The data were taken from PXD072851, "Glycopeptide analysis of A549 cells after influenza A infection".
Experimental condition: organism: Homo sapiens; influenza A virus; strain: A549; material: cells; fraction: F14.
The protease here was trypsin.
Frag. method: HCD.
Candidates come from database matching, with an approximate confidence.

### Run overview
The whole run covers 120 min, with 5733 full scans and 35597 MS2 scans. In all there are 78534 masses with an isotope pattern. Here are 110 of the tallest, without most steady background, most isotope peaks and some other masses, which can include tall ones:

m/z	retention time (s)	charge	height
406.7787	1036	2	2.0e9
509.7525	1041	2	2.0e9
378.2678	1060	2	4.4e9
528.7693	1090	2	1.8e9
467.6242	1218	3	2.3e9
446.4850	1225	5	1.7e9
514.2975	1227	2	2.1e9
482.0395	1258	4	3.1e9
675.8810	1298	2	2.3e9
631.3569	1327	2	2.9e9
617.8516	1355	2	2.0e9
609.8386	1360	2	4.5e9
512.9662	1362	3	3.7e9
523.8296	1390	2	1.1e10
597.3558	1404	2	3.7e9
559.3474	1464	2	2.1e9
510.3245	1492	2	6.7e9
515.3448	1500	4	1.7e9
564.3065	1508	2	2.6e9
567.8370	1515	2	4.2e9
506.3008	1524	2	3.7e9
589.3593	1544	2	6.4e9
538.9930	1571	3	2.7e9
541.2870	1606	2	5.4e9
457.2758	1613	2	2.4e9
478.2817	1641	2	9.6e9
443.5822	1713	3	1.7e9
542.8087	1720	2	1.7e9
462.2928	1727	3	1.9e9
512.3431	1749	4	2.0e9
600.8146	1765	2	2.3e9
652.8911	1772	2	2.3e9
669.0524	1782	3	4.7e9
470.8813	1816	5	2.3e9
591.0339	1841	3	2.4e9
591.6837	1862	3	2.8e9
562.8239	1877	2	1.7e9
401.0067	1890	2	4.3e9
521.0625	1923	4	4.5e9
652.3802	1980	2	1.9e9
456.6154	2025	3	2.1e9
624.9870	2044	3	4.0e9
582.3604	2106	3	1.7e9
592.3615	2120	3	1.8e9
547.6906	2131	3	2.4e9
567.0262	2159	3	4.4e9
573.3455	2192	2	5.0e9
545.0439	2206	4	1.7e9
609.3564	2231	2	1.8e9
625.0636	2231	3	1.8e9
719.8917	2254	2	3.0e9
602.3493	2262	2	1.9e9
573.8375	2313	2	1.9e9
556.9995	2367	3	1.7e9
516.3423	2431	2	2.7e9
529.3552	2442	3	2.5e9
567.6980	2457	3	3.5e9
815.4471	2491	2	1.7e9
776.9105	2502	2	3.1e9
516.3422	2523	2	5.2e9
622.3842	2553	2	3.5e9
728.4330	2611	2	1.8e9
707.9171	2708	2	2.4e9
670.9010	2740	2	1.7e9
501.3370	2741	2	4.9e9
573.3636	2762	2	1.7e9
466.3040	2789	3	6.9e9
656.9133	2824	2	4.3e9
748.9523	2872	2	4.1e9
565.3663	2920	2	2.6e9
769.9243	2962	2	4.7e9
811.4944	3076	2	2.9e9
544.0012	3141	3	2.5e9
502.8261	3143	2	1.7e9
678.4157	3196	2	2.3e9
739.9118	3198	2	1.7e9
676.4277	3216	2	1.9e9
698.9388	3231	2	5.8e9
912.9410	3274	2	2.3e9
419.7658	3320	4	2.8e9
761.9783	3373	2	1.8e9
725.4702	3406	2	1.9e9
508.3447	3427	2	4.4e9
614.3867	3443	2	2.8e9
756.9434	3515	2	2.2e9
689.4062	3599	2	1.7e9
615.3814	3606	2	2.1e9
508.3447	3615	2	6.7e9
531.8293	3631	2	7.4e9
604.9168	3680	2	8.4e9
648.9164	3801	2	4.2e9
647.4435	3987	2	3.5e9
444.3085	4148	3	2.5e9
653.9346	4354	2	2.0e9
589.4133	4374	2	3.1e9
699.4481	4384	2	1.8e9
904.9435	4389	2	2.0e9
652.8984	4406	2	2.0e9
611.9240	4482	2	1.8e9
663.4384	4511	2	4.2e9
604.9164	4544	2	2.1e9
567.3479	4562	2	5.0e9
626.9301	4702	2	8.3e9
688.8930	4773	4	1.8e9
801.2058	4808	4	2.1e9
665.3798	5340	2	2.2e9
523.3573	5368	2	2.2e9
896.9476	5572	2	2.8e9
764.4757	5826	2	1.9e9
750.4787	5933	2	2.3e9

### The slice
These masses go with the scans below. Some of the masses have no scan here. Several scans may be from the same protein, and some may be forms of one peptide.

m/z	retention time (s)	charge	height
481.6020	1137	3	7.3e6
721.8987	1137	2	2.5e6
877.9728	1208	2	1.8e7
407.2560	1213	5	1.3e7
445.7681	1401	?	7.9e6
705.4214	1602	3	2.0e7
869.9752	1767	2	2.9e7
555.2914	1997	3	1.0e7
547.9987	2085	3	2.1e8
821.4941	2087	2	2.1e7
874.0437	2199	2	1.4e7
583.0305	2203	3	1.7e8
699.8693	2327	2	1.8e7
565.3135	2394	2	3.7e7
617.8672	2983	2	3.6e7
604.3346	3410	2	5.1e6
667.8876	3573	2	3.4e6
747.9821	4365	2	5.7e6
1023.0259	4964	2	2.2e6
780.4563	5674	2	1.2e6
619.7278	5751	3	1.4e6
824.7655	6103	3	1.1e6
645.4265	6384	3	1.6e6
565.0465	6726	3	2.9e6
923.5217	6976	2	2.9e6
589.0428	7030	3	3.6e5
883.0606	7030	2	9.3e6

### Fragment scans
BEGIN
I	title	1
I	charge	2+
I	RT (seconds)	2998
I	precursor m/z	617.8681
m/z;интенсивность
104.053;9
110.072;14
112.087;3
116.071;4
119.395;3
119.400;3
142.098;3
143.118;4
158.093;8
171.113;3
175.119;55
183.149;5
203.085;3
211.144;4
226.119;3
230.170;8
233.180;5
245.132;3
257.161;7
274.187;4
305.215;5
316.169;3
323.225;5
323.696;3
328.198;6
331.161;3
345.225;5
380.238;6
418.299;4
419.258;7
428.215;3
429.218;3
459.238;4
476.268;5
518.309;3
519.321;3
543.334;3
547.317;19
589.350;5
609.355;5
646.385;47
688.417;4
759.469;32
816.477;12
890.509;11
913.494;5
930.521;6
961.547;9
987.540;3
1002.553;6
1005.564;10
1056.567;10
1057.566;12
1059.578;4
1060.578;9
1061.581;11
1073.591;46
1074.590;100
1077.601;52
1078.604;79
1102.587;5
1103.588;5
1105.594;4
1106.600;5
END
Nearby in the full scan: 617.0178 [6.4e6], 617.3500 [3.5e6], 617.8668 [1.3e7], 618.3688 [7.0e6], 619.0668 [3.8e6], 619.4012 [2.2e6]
Annotation: [(175.119, "y1 +R"), (274.187, "y2 +V"), (345.225, "y3 +A"), (476.268, "y4 +M"), (589.350, "y5 +I"), (688.417, "y6 +V"), (816.477, "y8 +GA"), (419.258, "b1 +[TMTpro]-N"), (547.317, "b3 +GA"), (646.385, "b4 +V"), (759.469, "b5 +I"), (890.509, "b6 +M"), (961.547, "b7 +A"), (158.093, "y1-17"), (257.161, "y2-17"), (328.198, "y3-17"), (459.238, "y4-17"), (519.321, "a3"), (609.355, "precursor-17(2+)"), (316.169, "internal IMA"), (104.053, "immonium M"), (112.087, "immonium R-17"), (305.215, "intact tag")]
Ranked matches:
#1 [TMTpro]-NGAVIMAVR (near certain)
Protein: Peroxiredoxin-like 2A (PRXL2A, Q9BRX8)

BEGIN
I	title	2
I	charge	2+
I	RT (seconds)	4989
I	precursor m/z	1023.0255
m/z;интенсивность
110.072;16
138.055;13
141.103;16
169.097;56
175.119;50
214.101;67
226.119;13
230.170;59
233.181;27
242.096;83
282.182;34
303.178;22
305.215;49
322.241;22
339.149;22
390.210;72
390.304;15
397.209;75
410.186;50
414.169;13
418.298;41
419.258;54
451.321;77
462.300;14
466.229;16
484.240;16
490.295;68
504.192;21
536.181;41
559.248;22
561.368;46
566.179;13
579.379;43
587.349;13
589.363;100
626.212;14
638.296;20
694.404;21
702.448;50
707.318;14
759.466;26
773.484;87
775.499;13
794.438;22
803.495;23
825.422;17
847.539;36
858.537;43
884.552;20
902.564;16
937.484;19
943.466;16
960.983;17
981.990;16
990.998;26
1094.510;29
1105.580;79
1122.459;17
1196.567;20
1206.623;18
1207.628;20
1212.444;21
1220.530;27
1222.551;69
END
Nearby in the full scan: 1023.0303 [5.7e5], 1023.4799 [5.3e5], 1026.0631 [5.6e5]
Annotation: no ion series assigned
Ranked matches: unknown

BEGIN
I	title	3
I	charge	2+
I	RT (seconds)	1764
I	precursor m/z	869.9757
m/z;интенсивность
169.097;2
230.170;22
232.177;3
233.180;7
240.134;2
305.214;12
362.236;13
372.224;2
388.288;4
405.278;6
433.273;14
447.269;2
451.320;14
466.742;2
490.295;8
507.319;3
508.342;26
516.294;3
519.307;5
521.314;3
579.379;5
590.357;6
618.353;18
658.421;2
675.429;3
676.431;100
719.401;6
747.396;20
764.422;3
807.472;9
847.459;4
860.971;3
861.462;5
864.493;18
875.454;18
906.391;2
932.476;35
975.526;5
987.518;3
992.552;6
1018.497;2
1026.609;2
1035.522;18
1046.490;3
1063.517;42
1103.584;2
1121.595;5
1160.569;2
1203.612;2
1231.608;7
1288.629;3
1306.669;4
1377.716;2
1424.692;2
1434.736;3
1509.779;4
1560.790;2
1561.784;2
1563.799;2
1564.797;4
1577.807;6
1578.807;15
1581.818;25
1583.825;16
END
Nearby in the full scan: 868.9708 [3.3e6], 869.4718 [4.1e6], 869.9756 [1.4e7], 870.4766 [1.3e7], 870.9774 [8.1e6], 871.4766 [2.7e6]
Annotation: [(451.320, "y1 +K[TMTpro]"), (508.342, "y2 +G"), (579.379, "y3 +A"), (676.431, "y4 +P"), (807.472, "y5 +M"), (864.493, "y6 +G"), (992.552, "y7 +Q"), (1121.595, "y8 +E"), (1306.669, "y10 +GQ"), (1377.716, "y11 +A"), (362.236, "b1 +[TMTpro]-G"), (433.273, "b2 +A"), (490.295, "b3 +G"), (618.353, "b4 +Q"), (747.396, "b5 +E"), (875.454, "b6 +Q"), (932.476, "b7 +G"), (1063.517, "b8 +M"), (1160.569, "b9 +P"), (1231.608, "b10 +A"), (1288.629, "b11 +G"), (658.421, "y4-18"), (847.459, "y6-17"), (975.526, "y7-17"), (1103.584, "y8-18"), (1046.490, "b8-17"), (405.278, "a2"), (590.357, "a4"), (719.401, "a5"), (1035.522, "a8"), (1203.612, "a10"), (860.971, "precursor-18(2+)"), (861.462, "precursor-17(2+)"), (169.097, "internal PA"), (305.214, "intact tag")]
Ranked matches:
#1 [TMTpro]-GAGQEQGMPAGK[TMTpro] (near certain)
Protein: Probable RNA-binding protein 19 (RBM19, Q9Y4C8)

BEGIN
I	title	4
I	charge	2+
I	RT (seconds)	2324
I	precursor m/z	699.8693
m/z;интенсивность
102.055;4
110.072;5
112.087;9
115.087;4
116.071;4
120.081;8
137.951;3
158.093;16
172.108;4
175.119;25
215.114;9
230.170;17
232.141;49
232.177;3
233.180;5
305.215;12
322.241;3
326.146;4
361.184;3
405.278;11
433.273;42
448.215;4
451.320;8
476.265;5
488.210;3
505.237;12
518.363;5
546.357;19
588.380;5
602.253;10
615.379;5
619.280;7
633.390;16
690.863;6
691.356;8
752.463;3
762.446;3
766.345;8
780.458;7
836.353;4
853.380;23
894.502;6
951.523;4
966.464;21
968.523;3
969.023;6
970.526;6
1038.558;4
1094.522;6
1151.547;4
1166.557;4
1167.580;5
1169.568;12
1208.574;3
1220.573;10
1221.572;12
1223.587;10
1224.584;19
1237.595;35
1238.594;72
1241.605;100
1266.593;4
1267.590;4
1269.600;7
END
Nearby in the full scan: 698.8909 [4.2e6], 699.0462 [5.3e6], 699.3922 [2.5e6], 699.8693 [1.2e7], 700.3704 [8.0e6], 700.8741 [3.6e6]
Annotation: [(175.119, "y1 +R"), (232.141, "y2 +G"), (361.184, "y3 +E"), (448.215, "y4 +S"), (505.237, "y5 +G"), (619.280, "y6 +N"), (766.345, "y7 +F"), (853.380, "y8 +S"), (966.464, "y9 +I"), (433.273, "b1 +[TMTpro]-Q"), (546.357, "b2 +I"), (633.390, "b3 +S"), (780.458, "b4 +F"), (894.502, "b5 +N"), (951.523, "b6 +G"), (1038.558, "b7 +S"), (158.093, "y1-17"), (215.114, "y2-17"), (488.210, "y5-17"), (602.253, "y6-17"), (836.353, "y8-17"), (615.379, "b3-18"), (762.446, "b4-18"), (405.278, "a1"), (518.363, "a2"), (752.463, "a4"), (690.863, "precursor-18(2+)"), (691.356, "precursor-17(2+)"), (102.055, "immonium E"), (112.087, "immonium R-17"), (120.081, "immonium F"), (305.215, "intact tag")]
Ranked matches:
#1 [TMTpro]-QISFNGSEGR (near certain)
Protein: Chromodomain-helicase-DNA-binding protein 1 (CHD1, O14646)

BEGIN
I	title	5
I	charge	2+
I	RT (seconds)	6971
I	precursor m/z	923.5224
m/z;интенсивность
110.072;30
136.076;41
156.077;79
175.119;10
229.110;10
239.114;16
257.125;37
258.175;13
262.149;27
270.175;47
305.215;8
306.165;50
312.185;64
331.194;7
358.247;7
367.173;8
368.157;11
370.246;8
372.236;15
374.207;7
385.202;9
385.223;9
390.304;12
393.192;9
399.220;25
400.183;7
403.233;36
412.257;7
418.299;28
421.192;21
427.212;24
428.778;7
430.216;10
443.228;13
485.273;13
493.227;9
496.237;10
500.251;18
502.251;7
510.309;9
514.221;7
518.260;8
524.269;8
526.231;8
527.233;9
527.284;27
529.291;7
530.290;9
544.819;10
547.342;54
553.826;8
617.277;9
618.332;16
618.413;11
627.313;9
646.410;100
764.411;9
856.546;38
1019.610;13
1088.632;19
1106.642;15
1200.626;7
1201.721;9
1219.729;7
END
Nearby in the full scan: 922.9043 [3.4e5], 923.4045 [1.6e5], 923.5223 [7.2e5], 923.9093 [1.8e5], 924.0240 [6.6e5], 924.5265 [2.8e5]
Annotation: [(156.077, "y1 +H"), (257.125, "y2 +T"), (514.221, "y4 +EQ"), (627.313, "y5 +L"), (1200.626, "y10"), (418.299, "b1 +[TMTpro]-I"), (547.342, "b2 +E"), (646.410, "b3 +V"), (856.546, "b5 +PL"), (1019.610, "b6 +Y"), (1106.642, "b7 +S"), (1219.729, "b8 +L"), (239.114, "y2-18"), (367.173, "y3-18"), (368.157, "y3-17"), (1088.632, "b7-18"), (1201.721, "b8-18"), (390.304, "a1"), (618.413, "a3"), (374.207, "internal PLY"), (110.072, "immonium H"), (136.076, "immonium Y"), (305.215, "intact tag")]
Ranked matches:
#1 [TMTpro]-IEVPLYSLLEQTH (near certain)
Protein: Heat shock protein 105 kDa (HSPH1, Q92598)

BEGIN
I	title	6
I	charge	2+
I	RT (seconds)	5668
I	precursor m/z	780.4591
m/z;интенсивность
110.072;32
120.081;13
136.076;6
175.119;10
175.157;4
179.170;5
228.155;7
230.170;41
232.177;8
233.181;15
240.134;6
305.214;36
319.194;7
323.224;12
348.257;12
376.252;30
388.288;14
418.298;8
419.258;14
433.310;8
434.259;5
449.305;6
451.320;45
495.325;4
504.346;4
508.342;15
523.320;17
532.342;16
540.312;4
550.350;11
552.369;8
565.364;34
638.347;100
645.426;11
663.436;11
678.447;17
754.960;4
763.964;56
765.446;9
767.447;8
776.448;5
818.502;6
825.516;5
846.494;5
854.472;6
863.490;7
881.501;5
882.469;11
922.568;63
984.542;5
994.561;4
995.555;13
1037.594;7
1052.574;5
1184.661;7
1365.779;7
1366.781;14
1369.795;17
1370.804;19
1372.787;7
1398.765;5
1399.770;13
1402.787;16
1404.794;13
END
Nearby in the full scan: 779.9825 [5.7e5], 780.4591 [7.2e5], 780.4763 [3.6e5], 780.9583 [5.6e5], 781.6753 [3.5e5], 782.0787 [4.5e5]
Annotation: [(451.320, "y1 +K[TMTpro]"), (508.342, "y2 +G"), (565.364, "y3 +G"), (678.447, "y4 +L"), (825.516, "y5 +F"), (922.568, "y6 +P"), (1037.594, "y7 +D"), (1184.661, "y8 +F"), (376.252, "b1 +[TMTpro]-A"), (523.320, "b2 +F"), (638.347, "b3 +D"), (882.469, "b5 +PF"), (995.555, "b6 +L"), (1052.574, "b7 +G"), (433.310, "y1-18"), (348.257, "a1"), (495.325, "a2"), (854.472, "a5"), (120.081, "immonium F"), (305.214, "intact tag")]
Ranked matches:
#1 [TMTpro]-AFDPFLGGK[TMTpro] (near certain)
Protein: Heat shock protein 105 kDa (HSPH1, Q92598)

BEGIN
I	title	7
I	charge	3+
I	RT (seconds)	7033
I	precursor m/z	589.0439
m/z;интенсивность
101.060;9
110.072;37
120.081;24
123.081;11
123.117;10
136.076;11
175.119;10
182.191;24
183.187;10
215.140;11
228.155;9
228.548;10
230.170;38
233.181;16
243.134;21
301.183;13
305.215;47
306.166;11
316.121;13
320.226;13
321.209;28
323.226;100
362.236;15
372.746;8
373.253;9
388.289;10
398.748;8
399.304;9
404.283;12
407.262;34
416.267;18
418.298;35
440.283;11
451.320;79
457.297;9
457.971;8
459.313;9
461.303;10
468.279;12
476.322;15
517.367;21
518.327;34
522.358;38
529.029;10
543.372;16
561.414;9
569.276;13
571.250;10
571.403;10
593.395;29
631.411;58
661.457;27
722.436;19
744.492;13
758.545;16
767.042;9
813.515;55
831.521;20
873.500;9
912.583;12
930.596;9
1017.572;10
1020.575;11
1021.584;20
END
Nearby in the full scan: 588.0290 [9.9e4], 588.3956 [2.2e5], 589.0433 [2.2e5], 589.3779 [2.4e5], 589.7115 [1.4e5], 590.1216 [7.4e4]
Annotation: [(451.320, "y1 +K[TMTpro]"), (522.358, "y2 +A"), (593.395, "y3 +A"), (722.436, "y4 +E"), (404.283, "b1 +[TMTpro]-V"), (518.327, "b2 +N"), (631.411, "b3 +L"), (744.492, "b4 +L"), (831.521, "b5 +S"), (930.596, "b6 +V"), (813.515, "b5-18"), (912.583, "b6-18"), (305.215, "intact tag")]
Ranked matches:
#1 [TMTpro]-VNLLSVLEAAK[TMTpro] (near certain)
Protein: Peroxiredoxin-like 2A (PRXL2A, Q9BRX8)

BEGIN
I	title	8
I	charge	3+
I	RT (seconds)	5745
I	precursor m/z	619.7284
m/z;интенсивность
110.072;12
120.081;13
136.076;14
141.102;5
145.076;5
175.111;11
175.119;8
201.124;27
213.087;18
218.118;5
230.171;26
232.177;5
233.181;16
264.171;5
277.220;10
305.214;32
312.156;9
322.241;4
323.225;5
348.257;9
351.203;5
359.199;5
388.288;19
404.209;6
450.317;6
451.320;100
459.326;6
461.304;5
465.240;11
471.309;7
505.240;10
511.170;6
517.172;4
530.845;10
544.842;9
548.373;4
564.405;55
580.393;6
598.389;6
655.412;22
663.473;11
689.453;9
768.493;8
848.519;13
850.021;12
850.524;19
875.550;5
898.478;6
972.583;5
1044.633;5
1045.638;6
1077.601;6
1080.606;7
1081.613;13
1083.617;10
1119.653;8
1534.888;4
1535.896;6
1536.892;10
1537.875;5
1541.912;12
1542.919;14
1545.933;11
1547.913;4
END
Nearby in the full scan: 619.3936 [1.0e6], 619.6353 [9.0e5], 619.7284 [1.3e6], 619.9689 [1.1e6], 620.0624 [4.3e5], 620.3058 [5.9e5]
Annotation: [(451.320, "y1 +K[TMTpro]"), (598.389, "y2 +F"), (655.412, "y3 +G"), (768.493, "y4 +I"), (972.583, "y6 +GF"), (1119.653, "y7 +F"), (471.309, "b3(2+) +[TMTpro]-K[TMTpro]FG"), (544.842, "b4(2+) +F"), (120.081, "immonium F"), (305.214, "intact tag")]
Ranked matches:
#1 [TMTpro]-K[TMTpro]FGFIGFK[TMTpro] selected as M+1 (near certain)
Protein: Probable RNA-binding protein 19 (RBM19, Q9Y4C8)

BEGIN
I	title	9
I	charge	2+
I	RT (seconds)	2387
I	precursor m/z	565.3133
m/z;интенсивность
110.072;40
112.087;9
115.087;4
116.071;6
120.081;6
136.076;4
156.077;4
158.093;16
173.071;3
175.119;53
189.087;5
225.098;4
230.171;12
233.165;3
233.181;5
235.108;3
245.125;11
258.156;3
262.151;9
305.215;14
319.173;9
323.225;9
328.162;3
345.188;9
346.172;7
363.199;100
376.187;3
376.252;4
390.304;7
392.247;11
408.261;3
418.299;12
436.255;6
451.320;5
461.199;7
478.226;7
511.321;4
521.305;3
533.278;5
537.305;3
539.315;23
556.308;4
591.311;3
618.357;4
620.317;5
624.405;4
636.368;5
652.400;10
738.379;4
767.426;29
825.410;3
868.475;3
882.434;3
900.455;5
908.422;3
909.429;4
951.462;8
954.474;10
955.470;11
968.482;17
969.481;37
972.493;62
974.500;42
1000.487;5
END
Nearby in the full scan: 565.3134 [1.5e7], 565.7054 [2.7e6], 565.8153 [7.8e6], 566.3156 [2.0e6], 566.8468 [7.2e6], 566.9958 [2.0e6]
Annotation: [(175.119, "y1 +R"), (262.151, "y2 +S"), (363.199, "y3 +T"), (478.226, "y4 +D"), (591.311, "y5 +I"), (738.379, "y6 +F"), (392.247, "b1 +[TMTpro]-S"), (539.315, "b2 +F"), (652.400, "b3 +I"), (767.426, "b4 +D"), (868.475, "b5 +T"), (158.093, "y1-17"), (245.125, "y2-17"), (345.188, "y3-18"), (346.172, "y3-17"), (461.199, "y4-17"), (521.305, "b2-18"), (511.321, "a2"), (624.405, "a3"), (556.308, "precursor-18(2+)"), (189.087, "internal TS"), (376.187, "internal FID"), (112.087, "immonium R-17"), (120.081, "immonium F"), (305.215, "intact tag")]
Ranked matches:
#1 [TMTpro]-SFIDTSR (near certain)
Protein: Probable RNA-binding protein 19 (RBM19, Q9Y4C8)

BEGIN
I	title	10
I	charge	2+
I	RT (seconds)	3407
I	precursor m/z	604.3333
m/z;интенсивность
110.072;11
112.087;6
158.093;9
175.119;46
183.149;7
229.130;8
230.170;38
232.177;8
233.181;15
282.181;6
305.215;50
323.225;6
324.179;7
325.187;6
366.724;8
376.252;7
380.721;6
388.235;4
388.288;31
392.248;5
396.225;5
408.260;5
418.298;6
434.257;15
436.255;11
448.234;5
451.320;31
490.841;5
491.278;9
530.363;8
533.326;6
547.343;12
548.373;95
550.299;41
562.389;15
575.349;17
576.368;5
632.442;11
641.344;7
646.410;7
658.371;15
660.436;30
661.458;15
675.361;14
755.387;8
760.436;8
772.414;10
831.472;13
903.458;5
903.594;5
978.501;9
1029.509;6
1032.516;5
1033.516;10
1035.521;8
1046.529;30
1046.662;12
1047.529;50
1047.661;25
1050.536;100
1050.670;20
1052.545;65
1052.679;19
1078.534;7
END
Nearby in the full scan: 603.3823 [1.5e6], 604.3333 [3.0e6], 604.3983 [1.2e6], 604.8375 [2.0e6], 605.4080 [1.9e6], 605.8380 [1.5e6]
Annotation: [(175.119, "y1 +R"), (448.234, "y4 +AMA"), (658.371, "y6 +PI"), (772.414, "y7 +N"), (436.255, "b1 +[TMTpro]-M"), (550.299, "b2 +N"), (760.436, "b4 +PI"), (831.472, "b5 +A"), (158.093, "y1-17"), (229.130, "y2-17"), (641.344, "y6-17"), (755.387, "y7-17"), (408.260, "a1"), (112.087, "immonium R-17"), (305.215, "intact tag")]
Ranked matches:
#1 [TMTpro]-MNPIAMAR (near certain)
Protein: Protein FAM133A (FAM133A, Q8N9E0) (or a close relative)

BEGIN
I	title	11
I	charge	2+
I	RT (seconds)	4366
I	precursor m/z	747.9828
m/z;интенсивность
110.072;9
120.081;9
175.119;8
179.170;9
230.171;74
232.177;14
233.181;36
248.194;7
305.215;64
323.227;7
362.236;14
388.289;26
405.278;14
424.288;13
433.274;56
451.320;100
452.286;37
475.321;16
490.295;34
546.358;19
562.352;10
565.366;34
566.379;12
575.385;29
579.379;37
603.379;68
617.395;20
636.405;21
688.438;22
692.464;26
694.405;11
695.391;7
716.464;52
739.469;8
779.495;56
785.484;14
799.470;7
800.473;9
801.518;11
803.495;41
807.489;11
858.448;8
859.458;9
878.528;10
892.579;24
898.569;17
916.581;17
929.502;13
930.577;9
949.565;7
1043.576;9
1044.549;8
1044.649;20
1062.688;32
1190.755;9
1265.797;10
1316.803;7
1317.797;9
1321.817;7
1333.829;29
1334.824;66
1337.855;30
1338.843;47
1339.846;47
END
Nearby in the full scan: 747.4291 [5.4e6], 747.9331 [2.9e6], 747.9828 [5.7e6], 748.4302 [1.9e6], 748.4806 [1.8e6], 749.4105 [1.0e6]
Annotation: [(451.320, "y1 +K[TMTpro]"), (579.379, "y2 +Q"), (692.464, "y3 +L"), (779.495, "y4 +S"), (892.579, "y5 +L"), (1062.688, "y7 +GL"), (433.274, "b1 +[TMTpro]-Q"), (490.295, "b2 +G"), (603.379, "b3 +L"), (716.464, "b4 +L"), (803.495, "b5 +S"), (916.581, "b6 +L"), (1044.649, "b7 +Q"), (562.352, "y2-17"), (785.484, "b5-18"), (898.569, "b6-18"), (405.278, "a1"), (575.385, "a3"), (739.469, "precursor-17(2+)"), (305.215, "intact tag")]
Ranked matches:
#1 [TMTpro]-QGLLSLQK[TMTpro] (near certain)
Protein: Gamma-tubulin complex component 2 (TUBGCP2, Q9BSJ2)
Probable co-eluting peptide: [TMTpro]-GLAAALENK[TMTpro], charge 2, m/z 747.96; its peaks: b2 475.321, b3 546.358, y2 565.366, b4 617.395, y3 694.405, b6 801.518, y4 807.489, y5 878.528, y6 949.565

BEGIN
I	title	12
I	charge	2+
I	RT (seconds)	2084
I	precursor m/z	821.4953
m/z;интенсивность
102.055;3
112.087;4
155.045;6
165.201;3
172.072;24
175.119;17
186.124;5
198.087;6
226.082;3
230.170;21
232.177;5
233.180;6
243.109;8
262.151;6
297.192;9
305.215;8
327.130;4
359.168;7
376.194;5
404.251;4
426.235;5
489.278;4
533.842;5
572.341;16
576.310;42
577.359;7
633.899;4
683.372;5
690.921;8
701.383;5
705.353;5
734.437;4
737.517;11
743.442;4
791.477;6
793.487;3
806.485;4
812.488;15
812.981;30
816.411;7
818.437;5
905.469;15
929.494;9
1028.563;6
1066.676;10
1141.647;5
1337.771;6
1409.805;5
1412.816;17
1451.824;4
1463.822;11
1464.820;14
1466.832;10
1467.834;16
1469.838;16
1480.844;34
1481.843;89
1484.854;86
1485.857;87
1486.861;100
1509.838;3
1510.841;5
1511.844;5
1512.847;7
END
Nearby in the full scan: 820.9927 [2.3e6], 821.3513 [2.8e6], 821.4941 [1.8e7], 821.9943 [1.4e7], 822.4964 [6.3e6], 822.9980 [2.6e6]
Annotation: [(175.119, "y1 +R"), (262.151, "y2 +S"), (376.194, "y3 +N"), (489.278, "y4 +I"), (576.310, "y5 +S"), (705.353, "y6 +E"), (818.437, "y7 +L"), (905.469, "y8 +S"), (737.517, "b1 +[TMTpro]-K[TMTpro]"), (1066.676, "b4 +SLE"), (533.842, "b4(2+)"), (577.359, "b5(2+) +S"), (633.899, "b6(2+) +I"), (690.921, "b7(2+) +N"), (734.437, "b8(2+) +S"), (359.168, "y3-17"), (812.488, "precursor-18(2+)"), (812.981, "precursor-17(2+)"), (102.055, "immonium E"), (112.087, "immonium R-17"), (305.215, "intact tag")]
Ranked matches:
#1 [TMTpro]-K[TMTpro]SLESINSR (near certain)
Protein: Large ribosomal subunit protein eL30 (RPL30, P62888)

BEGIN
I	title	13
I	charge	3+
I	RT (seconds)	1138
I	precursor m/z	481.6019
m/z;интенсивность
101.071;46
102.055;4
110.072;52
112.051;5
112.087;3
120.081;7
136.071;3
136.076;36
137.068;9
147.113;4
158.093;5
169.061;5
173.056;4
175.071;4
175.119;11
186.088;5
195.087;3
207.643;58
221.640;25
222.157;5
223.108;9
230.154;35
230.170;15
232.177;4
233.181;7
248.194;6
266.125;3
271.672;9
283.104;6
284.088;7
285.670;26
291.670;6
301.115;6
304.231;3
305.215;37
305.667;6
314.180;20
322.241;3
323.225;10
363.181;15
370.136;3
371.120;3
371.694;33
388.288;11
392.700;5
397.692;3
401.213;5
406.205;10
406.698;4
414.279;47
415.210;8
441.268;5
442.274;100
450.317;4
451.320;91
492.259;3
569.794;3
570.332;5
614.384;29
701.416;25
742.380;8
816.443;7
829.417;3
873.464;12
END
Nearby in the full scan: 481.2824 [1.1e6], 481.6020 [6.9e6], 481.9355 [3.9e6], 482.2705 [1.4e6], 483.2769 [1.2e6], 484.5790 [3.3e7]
Annotation: [(451.320, "y1 +K[TMTpro]"), (614.384, "y2 +Y"), (701.416, "y3 +S"), (816.443, "y4 +D"), (873.464, "y5 +G"), (442.274, "b1 +[TMTpro]-H"), (221.640, "b1(2+)"), (570.332, "b2 +Q"), (285.670, "b2(2+)"), (314.180, "b3(2+) +G"), (742.380, "b4 +D"), (371.694, "b4(2+)"), (829.417, "b5 +S"), (415.210, "b5(2+)"), (492.259, "y6-18(2+)"), (305.667, "b3-17(2+)"), (363.181, "b4-17(2+)"), (406.205, "b5-18(2+)"), (406.698, "b5-17(2+)"), (414.279, "a1"), (158.093, "internal QG-28"), (173.056, "internal GD"), (186.088, "internal QG"), (301.115, "internal QGD"), (101.071, "immonium Q"), (110.072, "immonium H"), (136.076, "immonium Y"), (305.215, "intact tag")]
Ranked matches:
#1 [TMTpro]-HQGDSYK[TMTpro] (near certain)
Protein: Chromodomain-helicase-DNA-binding protein 1 (CHD1, O14646)

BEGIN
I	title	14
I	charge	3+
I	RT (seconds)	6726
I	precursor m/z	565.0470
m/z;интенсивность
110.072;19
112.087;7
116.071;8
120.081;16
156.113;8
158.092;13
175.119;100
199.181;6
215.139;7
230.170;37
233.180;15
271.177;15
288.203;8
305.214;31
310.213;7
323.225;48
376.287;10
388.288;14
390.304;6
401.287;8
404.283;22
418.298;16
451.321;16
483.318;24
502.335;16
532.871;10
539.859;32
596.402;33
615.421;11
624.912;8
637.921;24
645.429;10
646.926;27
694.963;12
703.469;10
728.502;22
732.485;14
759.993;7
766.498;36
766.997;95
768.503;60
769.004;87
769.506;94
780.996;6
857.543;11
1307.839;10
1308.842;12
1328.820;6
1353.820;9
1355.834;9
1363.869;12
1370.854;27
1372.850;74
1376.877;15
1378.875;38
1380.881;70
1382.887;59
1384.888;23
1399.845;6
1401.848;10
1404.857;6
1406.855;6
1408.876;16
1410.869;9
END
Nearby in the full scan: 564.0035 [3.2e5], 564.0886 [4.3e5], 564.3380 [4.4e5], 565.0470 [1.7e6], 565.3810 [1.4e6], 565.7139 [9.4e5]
Annotation: [(175.119, "y1 +R"), (288.203, "y2 +I"), (401.287, "y3 +L"), (502.335, "y4 +T"), (615.421, "y5 +L"), (728.502, "y6 +L"), (857.543, "y7 +E"), (645.429, "y8(2+) +K[TMTpro]"), (404.283, "b1 +[TMTpro]-V"), (483.318, "b3(2+) +K[TMTpro]E"), (539.859, "b4(2+) +L"), (596.402, "b5(2+) +L"), (646.926, "b6(2+) +T"), (703.469, "b7(2+) +L"), (158.092, "y1-17"), (271.177, "y2-17"), (637.921, "b6-18(2+)"), (376.287, "a1"), (112.087, "immonium R-17"), (305.214, "intact tag")]
Ranked matches:
#1 [TMTpro]-VK[TMTpro]ELLTLIR (near certain)
Protein: Peroxisomal acyl-coenzyme A oxidase 1 (ACOX1, Q15067)

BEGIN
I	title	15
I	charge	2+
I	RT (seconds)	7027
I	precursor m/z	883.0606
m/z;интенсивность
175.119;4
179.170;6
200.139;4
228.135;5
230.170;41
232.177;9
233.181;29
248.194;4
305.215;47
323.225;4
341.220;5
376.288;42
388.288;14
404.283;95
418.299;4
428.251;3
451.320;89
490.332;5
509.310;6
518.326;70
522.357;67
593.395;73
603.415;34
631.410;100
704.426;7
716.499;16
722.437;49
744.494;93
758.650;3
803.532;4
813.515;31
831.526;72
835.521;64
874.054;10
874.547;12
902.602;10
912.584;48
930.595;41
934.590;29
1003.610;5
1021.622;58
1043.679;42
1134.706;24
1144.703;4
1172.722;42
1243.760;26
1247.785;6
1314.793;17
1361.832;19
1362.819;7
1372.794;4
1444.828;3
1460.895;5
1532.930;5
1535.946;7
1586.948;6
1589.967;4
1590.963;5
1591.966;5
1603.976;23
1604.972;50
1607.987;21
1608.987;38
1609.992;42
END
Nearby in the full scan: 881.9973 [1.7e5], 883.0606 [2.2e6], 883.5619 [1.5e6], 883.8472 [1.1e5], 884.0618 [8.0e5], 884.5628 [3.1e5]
Same neutral mass as scan 7, at another charge and at about the same time. The peaks in common include scan 7's b3, b4, b5, b6, y1, y2, y3 and y4.
Annotation: [(451.320, "y1 +K[TMTpro]"), (522.357, "y2 +A"), (593.395, "y3 +A"), (722.437, "y4 +E"), (835.521, "y5 +L"), (934.590, "y6 +V"), (1021.622, "y7 +S"), (1134.706, "y8 +L"), (1247.785, "y9 +L"), (1361.832, "y10 +N"), (404.283, "b1 +[TMTpro]-V"), (518.326, "b2 +N"), (631.410, "b3 +L"), (744.494, "b4 +L"), (831.526, "b5 +S"), (930.595, "b6 +V"), (1043.679, "b7 +L"), (1172.722, "b8 +E"), (1243.760, "b9 +A"), (1314.793, "b10 +A"), (704.426, "y4-18"), (1003.610, "y7-18"), (813.515, "b5-18"), (912.584, "b6-18"), (376.288, "a1"), (490.332, "a2"), (603.415, "a3"), (716.499, "a4"), (803.532, "a5"), (902.602, "a6"), (874.054, "precursor-18(2+)"), (874.547, "precursor-17(2+)"), (200.139, "internal NL-28"), (228.135, "internal NL"), (341.220, "internal NLL"), (428.251, "internal NLLS"), (305.215, "intact tag")]
Ranked matches:
#1 [TMTpro]-VNLLSVLEAAK[TMTpro] (near certain)
Protein: Peroxiredoxin-like 2A (PRXL2A, Q9BRX8)

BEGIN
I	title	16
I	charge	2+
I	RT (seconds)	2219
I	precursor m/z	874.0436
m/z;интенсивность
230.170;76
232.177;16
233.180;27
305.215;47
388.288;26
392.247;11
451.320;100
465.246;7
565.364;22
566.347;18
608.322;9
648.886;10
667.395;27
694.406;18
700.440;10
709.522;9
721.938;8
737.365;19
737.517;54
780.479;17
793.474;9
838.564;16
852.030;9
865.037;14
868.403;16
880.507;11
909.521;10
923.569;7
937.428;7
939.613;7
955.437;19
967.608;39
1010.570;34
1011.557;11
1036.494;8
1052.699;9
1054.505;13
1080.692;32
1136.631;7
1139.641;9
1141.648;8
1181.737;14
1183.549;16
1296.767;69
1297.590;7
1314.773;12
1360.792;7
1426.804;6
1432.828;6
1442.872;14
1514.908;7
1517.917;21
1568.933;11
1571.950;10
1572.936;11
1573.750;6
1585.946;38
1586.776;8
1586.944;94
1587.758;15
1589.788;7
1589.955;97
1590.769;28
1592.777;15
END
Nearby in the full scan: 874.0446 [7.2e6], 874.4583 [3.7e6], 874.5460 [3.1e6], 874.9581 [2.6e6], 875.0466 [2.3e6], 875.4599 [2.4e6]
Annotation: [(451.320, "y1 +K[TMTpro]"), (566.347, "y2 +D"), (667.395, "y3 +T"), (780.479, "y4 +I"), (909.521, "y5 +E"), (1010.570, "y6 +T"), (737.517, "b1 +[TMTpro]-K[TMTpro]"), (838.564, "b2 +T"), (967.608, "b3 +E"), (1080.692, "b4 +I"), (1181.737, "b5 +T"), (1296.767, "b6 +D"), (648.886, "b6(2+)"), (709.522, "a1"), (939.613, "a3"), (1052.699, "a4"), (865.037, "precursor-18(2+)"), (305.215, "intact tag")]
Ranked matches:
#1 [TMTpro]-K[TMTpro]TEITDK[TMTpro] (near certain)
Protein: RuvB-like 1 (RUVBL1, Q9Y265)

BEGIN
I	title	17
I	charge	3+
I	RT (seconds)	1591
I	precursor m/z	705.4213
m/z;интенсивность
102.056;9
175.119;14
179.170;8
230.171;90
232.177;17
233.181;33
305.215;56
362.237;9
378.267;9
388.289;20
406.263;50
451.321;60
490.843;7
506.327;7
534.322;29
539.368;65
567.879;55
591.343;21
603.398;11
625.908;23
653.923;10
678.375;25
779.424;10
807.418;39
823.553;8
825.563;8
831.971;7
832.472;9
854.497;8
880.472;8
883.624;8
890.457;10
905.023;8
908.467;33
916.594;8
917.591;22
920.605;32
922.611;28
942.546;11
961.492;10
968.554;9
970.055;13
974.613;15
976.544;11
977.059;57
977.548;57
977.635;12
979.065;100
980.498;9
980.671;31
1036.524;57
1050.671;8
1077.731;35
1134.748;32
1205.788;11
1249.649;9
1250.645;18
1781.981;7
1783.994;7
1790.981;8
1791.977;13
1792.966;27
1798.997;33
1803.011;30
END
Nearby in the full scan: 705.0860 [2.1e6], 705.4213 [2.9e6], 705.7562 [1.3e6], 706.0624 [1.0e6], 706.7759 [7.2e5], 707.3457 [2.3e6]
Annotation: [(451.321, "y1 +K[TMTpro]"), (883.624, "y2 +K[TMTpro]"), (980.671, "y3 +P"), (490.843, "y3(2+)"), (1077.731, "y4 +P"), (539.368, "y4(2+)"), (1134.748, "y5 +G"), (567.879, "y5(2+)"), (1205.788, "y6 +A"), (603.398, "y6(2+)"), (653.923, "y7(2+) +T"), (854.497, "y11(2+)"), (406.263, "b1 +[TMTpro]-T"), (534.322, "b2 +Q"), (591.343, "b3 +G"), (678.375, "b4 +S"), (807.418, "b5 +E"), (908.467, "b6 +T"), (1036.524, "b8 +AG"), (831.971, "b11(2+) +PPK[TMTpro]"), (890.457, "b6-18"), (961.492, "b7-18"), (378.267, "a1"), (506.327, "a2"), (779.424, "a5"), (880.472, "a6"), (102.056, "immonium E"), (305.215, "intact tag"), (832.472, "b11(2+) iso1")]
Ranked matches:
#1 [TMTpro]-TQGSETAGPPK[TMTpro]K[TMTpro] selected as M+1 (near certain)
Protein: Surfeit locus protein 6 (SURF6, O75683)

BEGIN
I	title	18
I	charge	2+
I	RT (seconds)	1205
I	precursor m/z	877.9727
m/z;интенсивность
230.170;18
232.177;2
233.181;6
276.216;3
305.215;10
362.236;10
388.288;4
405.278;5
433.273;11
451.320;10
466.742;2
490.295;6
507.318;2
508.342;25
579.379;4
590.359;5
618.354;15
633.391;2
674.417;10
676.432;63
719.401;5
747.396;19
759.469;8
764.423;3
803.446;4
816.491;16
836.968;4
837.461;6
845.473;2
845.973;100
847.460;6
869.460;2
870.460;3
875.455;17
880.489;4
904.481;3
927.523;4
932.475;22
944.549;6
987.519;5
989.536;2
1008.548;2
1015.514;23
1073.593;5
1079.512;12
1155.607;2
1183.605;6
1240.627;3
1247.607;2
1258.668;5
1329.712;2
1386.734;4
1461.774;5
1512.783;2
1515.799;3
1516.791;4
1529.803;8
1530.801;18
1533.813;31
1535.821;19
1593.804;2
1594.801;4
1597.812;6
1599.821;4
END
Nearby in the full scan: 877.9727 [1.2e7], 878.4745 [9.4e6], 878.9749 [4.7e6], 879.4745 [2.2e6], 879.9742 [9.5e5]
Against scan 3, the neutral mass is about 15.99 Da heavier. Recurring here: scan 3's b4, b5, b6, b7, y1, y2, y3 and y4. Moved by the same mass: that scan's b8 to 1079.512, b10 to 1247.607, y6 to 880.489, y7 to 1008.548.
Annotation: [(451.320, "y1 +K[TMTpro]"), (508.342, "y2 +G"), (579.379, "y3 +A"), (676.432, "y4 +P"), (880.489, "y6 +GM[Oxidation]"), (1008.548, "y7 +Q"), (362.236, "b1 +[TMTpro]-G"), (433.273, "b2 +A"), (490.295, "b3 +G"), (618.354, "b4 +Q"), (747.396, "b5 +E"), (875.455, "b6 +Q"), (932.475, "b7 +G"), (1079.512, "b8 +M[Oxidation]"), (1247.607, "b10 +PA"), (759.469, "y5-64"), (816.491, "y6-64"), (944.549, "y7-64"), (1073.593, "y8-64"), (1258.668, "y10-64"), (1329.712, "y11-64"), (1015.514, "b8-64"), (1183.605, "b10-64"), (1240.627, "b11-64"), (405.278, "a2"), (590.359, "a4"), (719.401, "a5"), (847.460, "a6"), (904.481, "a7"), (845.973, "precursor-64(2+)"), (869.460, "precursor-17(2+)"), (305.215, "intact tag")]
Ranked matches:
#1 [TMTpro]-GAGQEQGM[Oxidation]PAGK[TMTpro] (near certain)
Protein: Probable RNA-binding protein 19 (RBM19, Q9Y4C8)

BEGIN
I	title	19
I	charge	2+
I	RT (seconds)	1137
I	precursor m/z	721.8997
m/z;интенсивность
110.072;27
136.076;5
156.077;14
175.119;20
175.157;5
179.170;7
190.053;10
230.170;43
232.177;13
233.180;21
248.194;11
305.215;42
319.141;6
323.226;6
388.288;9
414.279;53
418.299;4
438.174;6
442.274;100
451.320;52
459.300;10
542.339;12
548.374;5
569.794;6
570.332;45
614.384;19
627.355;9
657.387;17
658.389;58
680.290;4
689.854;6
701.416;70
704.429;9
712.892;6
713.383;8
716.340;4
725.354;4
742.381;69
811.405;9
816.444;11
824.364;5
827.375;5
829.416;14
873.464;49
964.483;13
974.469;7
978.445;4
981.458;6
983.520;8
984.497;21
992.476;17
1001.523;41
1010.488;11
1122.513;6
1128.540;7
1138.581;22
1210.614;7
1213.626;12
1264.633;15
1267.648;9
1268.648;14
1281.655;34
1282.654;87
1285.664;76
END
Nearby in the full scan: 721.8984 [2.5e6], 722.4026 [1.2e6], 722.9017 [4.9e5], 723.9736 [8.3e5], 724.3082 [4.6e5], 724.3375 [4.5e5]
Same neutral mass as scan 13, in a different charge state and at about the same time. The peaks in common include that scan's b2, b4, b5, y1, y2, y3, y4 and y5.
Annotation: [(451.320, "y1 +K[TMTpro]"), (614.384, "y2 +Y"), (701.416, "y3 +S"), (816.444, "y4 +D"), (873.464, "y5 +G"), (1001.523, "y6 +Q"), (442.274, "b1 +[TMTpro]-H"), (570.332, "b2 +Q"), (627.355, "b3 +G"), (742.381, "b4 +D"), (829.416, "b5 +S"), (992.476, "b6 +Y"), (983.520, "y6-18"), (984.497, "y6-17"), (725.354, "b4-17"), (811.405, "b5-18"), (974.469, "b6-18"), (414.279, "a1"), (542.339, "a2"), (964.483, "a6"), (712.892, "precursor-18(2+)"), (713.383, "precursor-17(2+)"), (110.072, "immonium H"), (136.076, "immonium Y"), (305.215, "intact tag")]
Ranked matches:
#1 [TMTpro]-HQGDSYK[TMTpro] (near certain)
Protein: Chromodomain-helicase-DNA-binding protein 1 (CHD1, O14646)

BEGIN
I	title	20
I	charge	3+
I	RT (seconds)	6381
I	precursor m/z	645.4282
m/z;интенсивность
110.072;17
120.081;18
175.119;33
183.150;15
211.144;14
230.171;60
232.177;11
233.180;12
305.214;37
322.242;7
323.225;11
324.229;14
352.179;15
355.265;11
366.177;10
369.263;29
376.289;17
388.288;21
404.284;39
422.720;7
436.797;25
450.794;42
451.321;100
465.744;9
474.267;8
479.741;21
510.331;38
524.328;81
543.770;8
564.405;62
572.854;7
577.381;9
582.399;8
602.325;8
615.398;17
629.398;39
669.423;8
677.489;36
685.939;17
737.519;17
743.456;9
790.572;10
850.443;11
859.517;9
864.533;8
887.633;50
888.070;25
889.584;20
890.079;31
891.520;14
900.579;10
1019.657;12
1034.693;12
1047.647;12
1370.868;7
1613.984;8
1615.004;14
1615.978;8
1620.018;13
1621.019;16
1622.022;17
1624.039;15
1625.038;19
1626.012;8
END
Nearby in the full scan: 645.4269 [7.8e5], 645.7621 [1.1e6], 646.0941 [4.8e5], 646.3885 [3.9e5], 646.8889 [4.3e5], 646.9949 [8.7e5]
Annotation: [(451.321, "y1 +K[TMTpro]"), (564.405, "y2 +L"), (677.489, "y3 +L"), (790.572, "y4 +L"), (887.633, "y5 +P"), (1034.693, "y6 +F"), (737.519, "b1 +[TMTpro]-K[TMTpro]"), (369.263, "b1(2+)"), (900.579, "b2 +Y"), (450.794, "b2(2+)"), (1047.647, "b3 +F"), (524.328, "b3(2+)"), (572.854, "b4(2+) +P"), (629.398, "b5(2+) +L"), (1370.868, "b6 +L"), (685.939, "b6(2+)"), (1019.657, "a3"), (183.150, "internal PL-28"), (211.144, "internal PL"), (324.229, "internal PLL"), (120.081, "immonium F"), (305.214, "intact tag")]
Ranked matches:
#1 [TMTpro]-K[TMTpro]YFPLLLK[TMTpro] (near certain)
Protein: ATPase family AAA domain-containing protein 5 (ATAD5, Q96QE3)

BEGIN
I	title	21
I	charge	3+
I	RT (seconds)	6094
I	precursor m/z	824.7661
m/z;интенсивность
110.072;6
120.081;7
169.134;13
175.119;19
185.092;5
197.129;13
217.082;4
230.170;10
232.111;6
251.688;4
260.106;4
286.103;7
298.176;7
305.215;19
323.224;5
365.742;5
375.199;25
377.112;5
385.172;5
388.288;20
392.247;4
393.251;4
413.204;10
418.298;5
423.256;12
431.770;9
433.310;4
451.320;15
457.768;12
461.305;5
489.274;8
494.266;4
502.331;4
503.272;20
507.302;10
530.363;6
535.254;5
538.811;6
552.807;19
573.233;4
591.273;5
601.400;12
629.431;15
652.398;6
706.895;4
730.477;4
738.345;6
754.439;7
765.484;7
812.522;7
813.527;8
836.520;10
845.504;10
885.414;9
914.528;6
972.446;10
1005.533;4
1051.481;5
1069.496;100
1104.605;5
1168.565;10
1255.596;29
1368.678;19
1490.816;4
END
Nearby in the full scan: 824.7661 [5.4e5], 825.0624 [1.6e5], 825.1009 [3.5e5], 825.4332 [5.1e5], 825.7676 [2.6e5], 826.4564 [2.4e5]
Annotation: [(175.119, "y1 +R"), (375.199, "y3 +AE"), (591.273, "y5 +TD"), (738.345, "y6 +F"), (885.414, "y7 +F"), (972.446, "y8 +S"), (1069.496, "y9 +P"), (535.254, "y9(2+)"), (1168.565, "y10 +V"), (1255.596, "y11 +S"), (1368.678, "y12 +I"), (530.363, "b2 +K[TMTpro]P"), (629.431, "b3 +V"), (730.477, "b4 +T"), (365.742, "b4(2+)"), (845.504, "b5 +D"), (423.256, "b5(2+)"), (1005.533, "b6 +C[Carbamidomethyl]"), (503.272, "b6(2+)"), (1104.605, "b7 +V"), (552.807, "b7(2+)"), (1051.481, "y9-18"), (494.266, "b6-18(2+)"), (169.134, "internal PV-28"), (185.092, "internal PS"), (197.129, "internal PV"), (217.082, "internal TD"), (232.111, "internal C[Carbamidomethyl]V-28"), (260.106, "internal C[Carbamidomethyl]V"), (298.176, "internal PVT"), (377.112, "internal TDC[Carbamidomethyl]"), (413.204, "internal PVTD"), (573.233, "internal PVTDC[Carbamidomethyl]"), (120.081, "immonium F"), (305.215, "intact tag")]
Ranked matches:
#1 K[TMTpro]PVTDC[Carbamidomethyl]VISVPSFFTDAER (very likely)
#2 [TMTpro]-KPVTDC[Carbamidomethyl]VISVPSFFTDAER (long shot)
Protein: Heat shock protein 105 kDa (HSPH1, Q92598)

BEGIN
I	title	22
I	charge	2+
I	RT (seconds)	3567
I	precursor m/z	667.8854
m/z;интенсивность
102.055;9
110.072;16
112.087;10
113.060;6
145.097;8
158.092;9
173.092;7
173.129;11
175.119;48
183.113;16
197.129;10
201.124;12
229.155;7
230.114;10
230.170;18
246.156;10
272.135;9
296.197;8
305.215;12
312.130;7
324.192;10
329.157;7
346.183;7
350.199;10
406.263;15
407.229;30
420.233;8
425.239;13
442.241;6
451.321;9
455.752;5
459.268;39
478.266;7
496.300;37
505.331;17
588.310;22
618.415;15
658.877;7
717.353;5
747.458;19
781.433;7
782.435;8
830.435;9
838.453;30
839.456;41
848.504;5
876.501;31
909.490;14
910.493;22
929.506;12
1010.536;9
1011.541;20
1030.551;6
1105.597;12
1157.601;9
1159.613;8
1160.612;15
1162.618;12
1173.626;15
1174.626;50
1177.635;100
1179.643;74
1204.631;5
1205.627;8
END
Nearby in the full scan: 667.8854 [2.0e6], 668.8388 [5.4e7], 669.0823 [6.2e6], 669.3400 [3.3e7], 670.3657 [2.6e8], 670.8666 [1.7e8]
Annotation: [(175.119, "y1 +R"), (346.183, "y3 +GN"), (459.268, "y4 +I"), (588.310, "y5 +E"), (717.353, "y6 +E"), (830.435, "y7 +L"), (929.506, "y8 +V"), (406.263, "b1 +[TMTpro]-T"), (505.331, "b2 +V"), (618.415, "b3 +L"), (747.458, "b4 +E"), (876.501, "b5 +E"), (158.092, "y1-17"), (272.135, "y2-17"), (329.157, "y3-17"), (442.241, "y4-17"), (848.504, "a5"), (658.877, "precursor-18(2+)"), (102.055, "immonium E"), (112.087, "immonium R-17"), (305.215, "intact tag")]
Ranked matches:
#1 [TMTpro]-TVLEEIGNR (near certain)
Protein: G2/mitotic-specific cyclin-B2 (CCNB2, O95067)

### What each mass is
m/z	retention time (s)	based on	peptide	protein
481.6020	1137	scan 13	[TMTpro]-HQGDSYK[TMTpro]	CHD1
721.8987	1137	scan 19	[TMTpro]-HQGDSYK[TMTpro]	CHD1
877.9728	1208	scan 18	[TMTpro]-GAGQEQGM[Oxidation]PAGK[TMTpro]	RBM19
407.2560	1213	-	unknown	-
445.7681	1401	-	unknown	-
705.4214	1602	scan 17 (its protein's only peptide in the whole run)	[TMTpro]-TQGSETAGPPK[TMTpro]K[TMTpro] selected as M+1	SURF6 (rests on one peptide)
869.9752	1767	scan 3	[TMTpro]-GAGQEQGMPAGK[TMTpro]	RBM19
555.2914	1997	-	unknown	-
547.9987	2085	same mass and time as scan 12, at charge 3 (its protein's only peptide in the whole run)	[TMTpro]-K[TMTpro]SLESINSR	RPL30 (rests on one peptide)
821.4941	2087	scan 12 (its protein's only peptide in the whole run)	[TMTpro]-K[TMTpro]SLESINSR	RPL30 (rests on one peptide)
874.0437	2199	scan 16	[TMTpro]-K[TMTpro]TEITDK[TMTpro]	RUVBL1
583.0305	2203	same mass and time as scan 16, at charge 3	[TMTpro]-K[TMTpro]TEITDK[TMTpro]	RUVBL1
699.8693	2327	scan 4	[TMTpro]-QISFNGSEGR	CHD1
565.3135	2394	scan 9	[TMTpro]-SFIDTSR	RBM19
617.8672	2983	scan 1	[TMTpro]-NGAVIMAVR	PRXL2A
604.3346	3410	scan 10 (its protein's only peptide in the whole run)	[TMTpro]-MNPIAMAR	FAM133A (or a close relative) (rests on one peptide)
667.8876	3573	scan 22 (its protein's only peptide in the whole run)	[TMTpro]-TVLEEIGNR	CCNB2 (rests on one peptide)
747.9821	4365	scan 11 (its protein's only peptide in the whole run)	[TMTpro]-QGLLSLQK[TMTpro]	TUBGCP2 (rests on one peptide)
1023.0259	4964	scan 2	unknown	-
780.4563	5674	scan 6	[TMTpro]-AFDPFLGGK[TMTpro]	HSPH1
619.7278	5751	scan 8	[TMTpro]-K[TMTpro]FGFIGFK[TMTpro] selected as M+1	RBM19
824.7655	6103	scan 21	K[TMTpro]PVTDC[Carbamidomethyl]VISVPSFFTDAER (site uncertain)	HSPH1
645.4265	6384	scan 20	[TMTpro]-K[TMTpro]YFPLLLK[TMTpro]	ATAD5
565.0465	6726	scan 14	[TMTpro]-VK[TMTpro]ELLTLIR	ACOX1
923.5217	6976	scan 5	[TMTpro]-IEVPLYSLLEQTH	HSPH1
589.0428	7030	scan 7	[TMTpro]-VNLLSVLEAAK[TMTpro]	PRXL2A
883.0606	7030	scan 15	[TMTpro]-VNLLSVLEAAK[TMTpro]	PRXL2A

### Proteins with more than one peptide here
- Scans 1, 7 and 15: 2 peptides of Peroxiredoxin-like 2A (PRXL2A, Q9BRX8). These scans cover residues 73-81 and 207-217 of its 229 residues.
- Scans 3, 8, 9 and 18: 3 peptides of Probable RNA-binding protein 19 (RBM19, Q9Y4C8). These scans cover residues 43-50, 65-71 and 260-271 of its 960 residues.
- Scans 4, 13 and 19: 2 peptides of Chromodomain-helicase-DNA-binding protein 1 (CHD1, O14646). These scans cover residues 1079-1088 and 1561-1567 of its 1710 residues.
- Scans 5, 6 and 21: 3 peptides of Heat shock protein 105 kDa (HSPH1, Q92598). These scans cover residues 135-153, 226-234 and 317-329 of its 858 residues.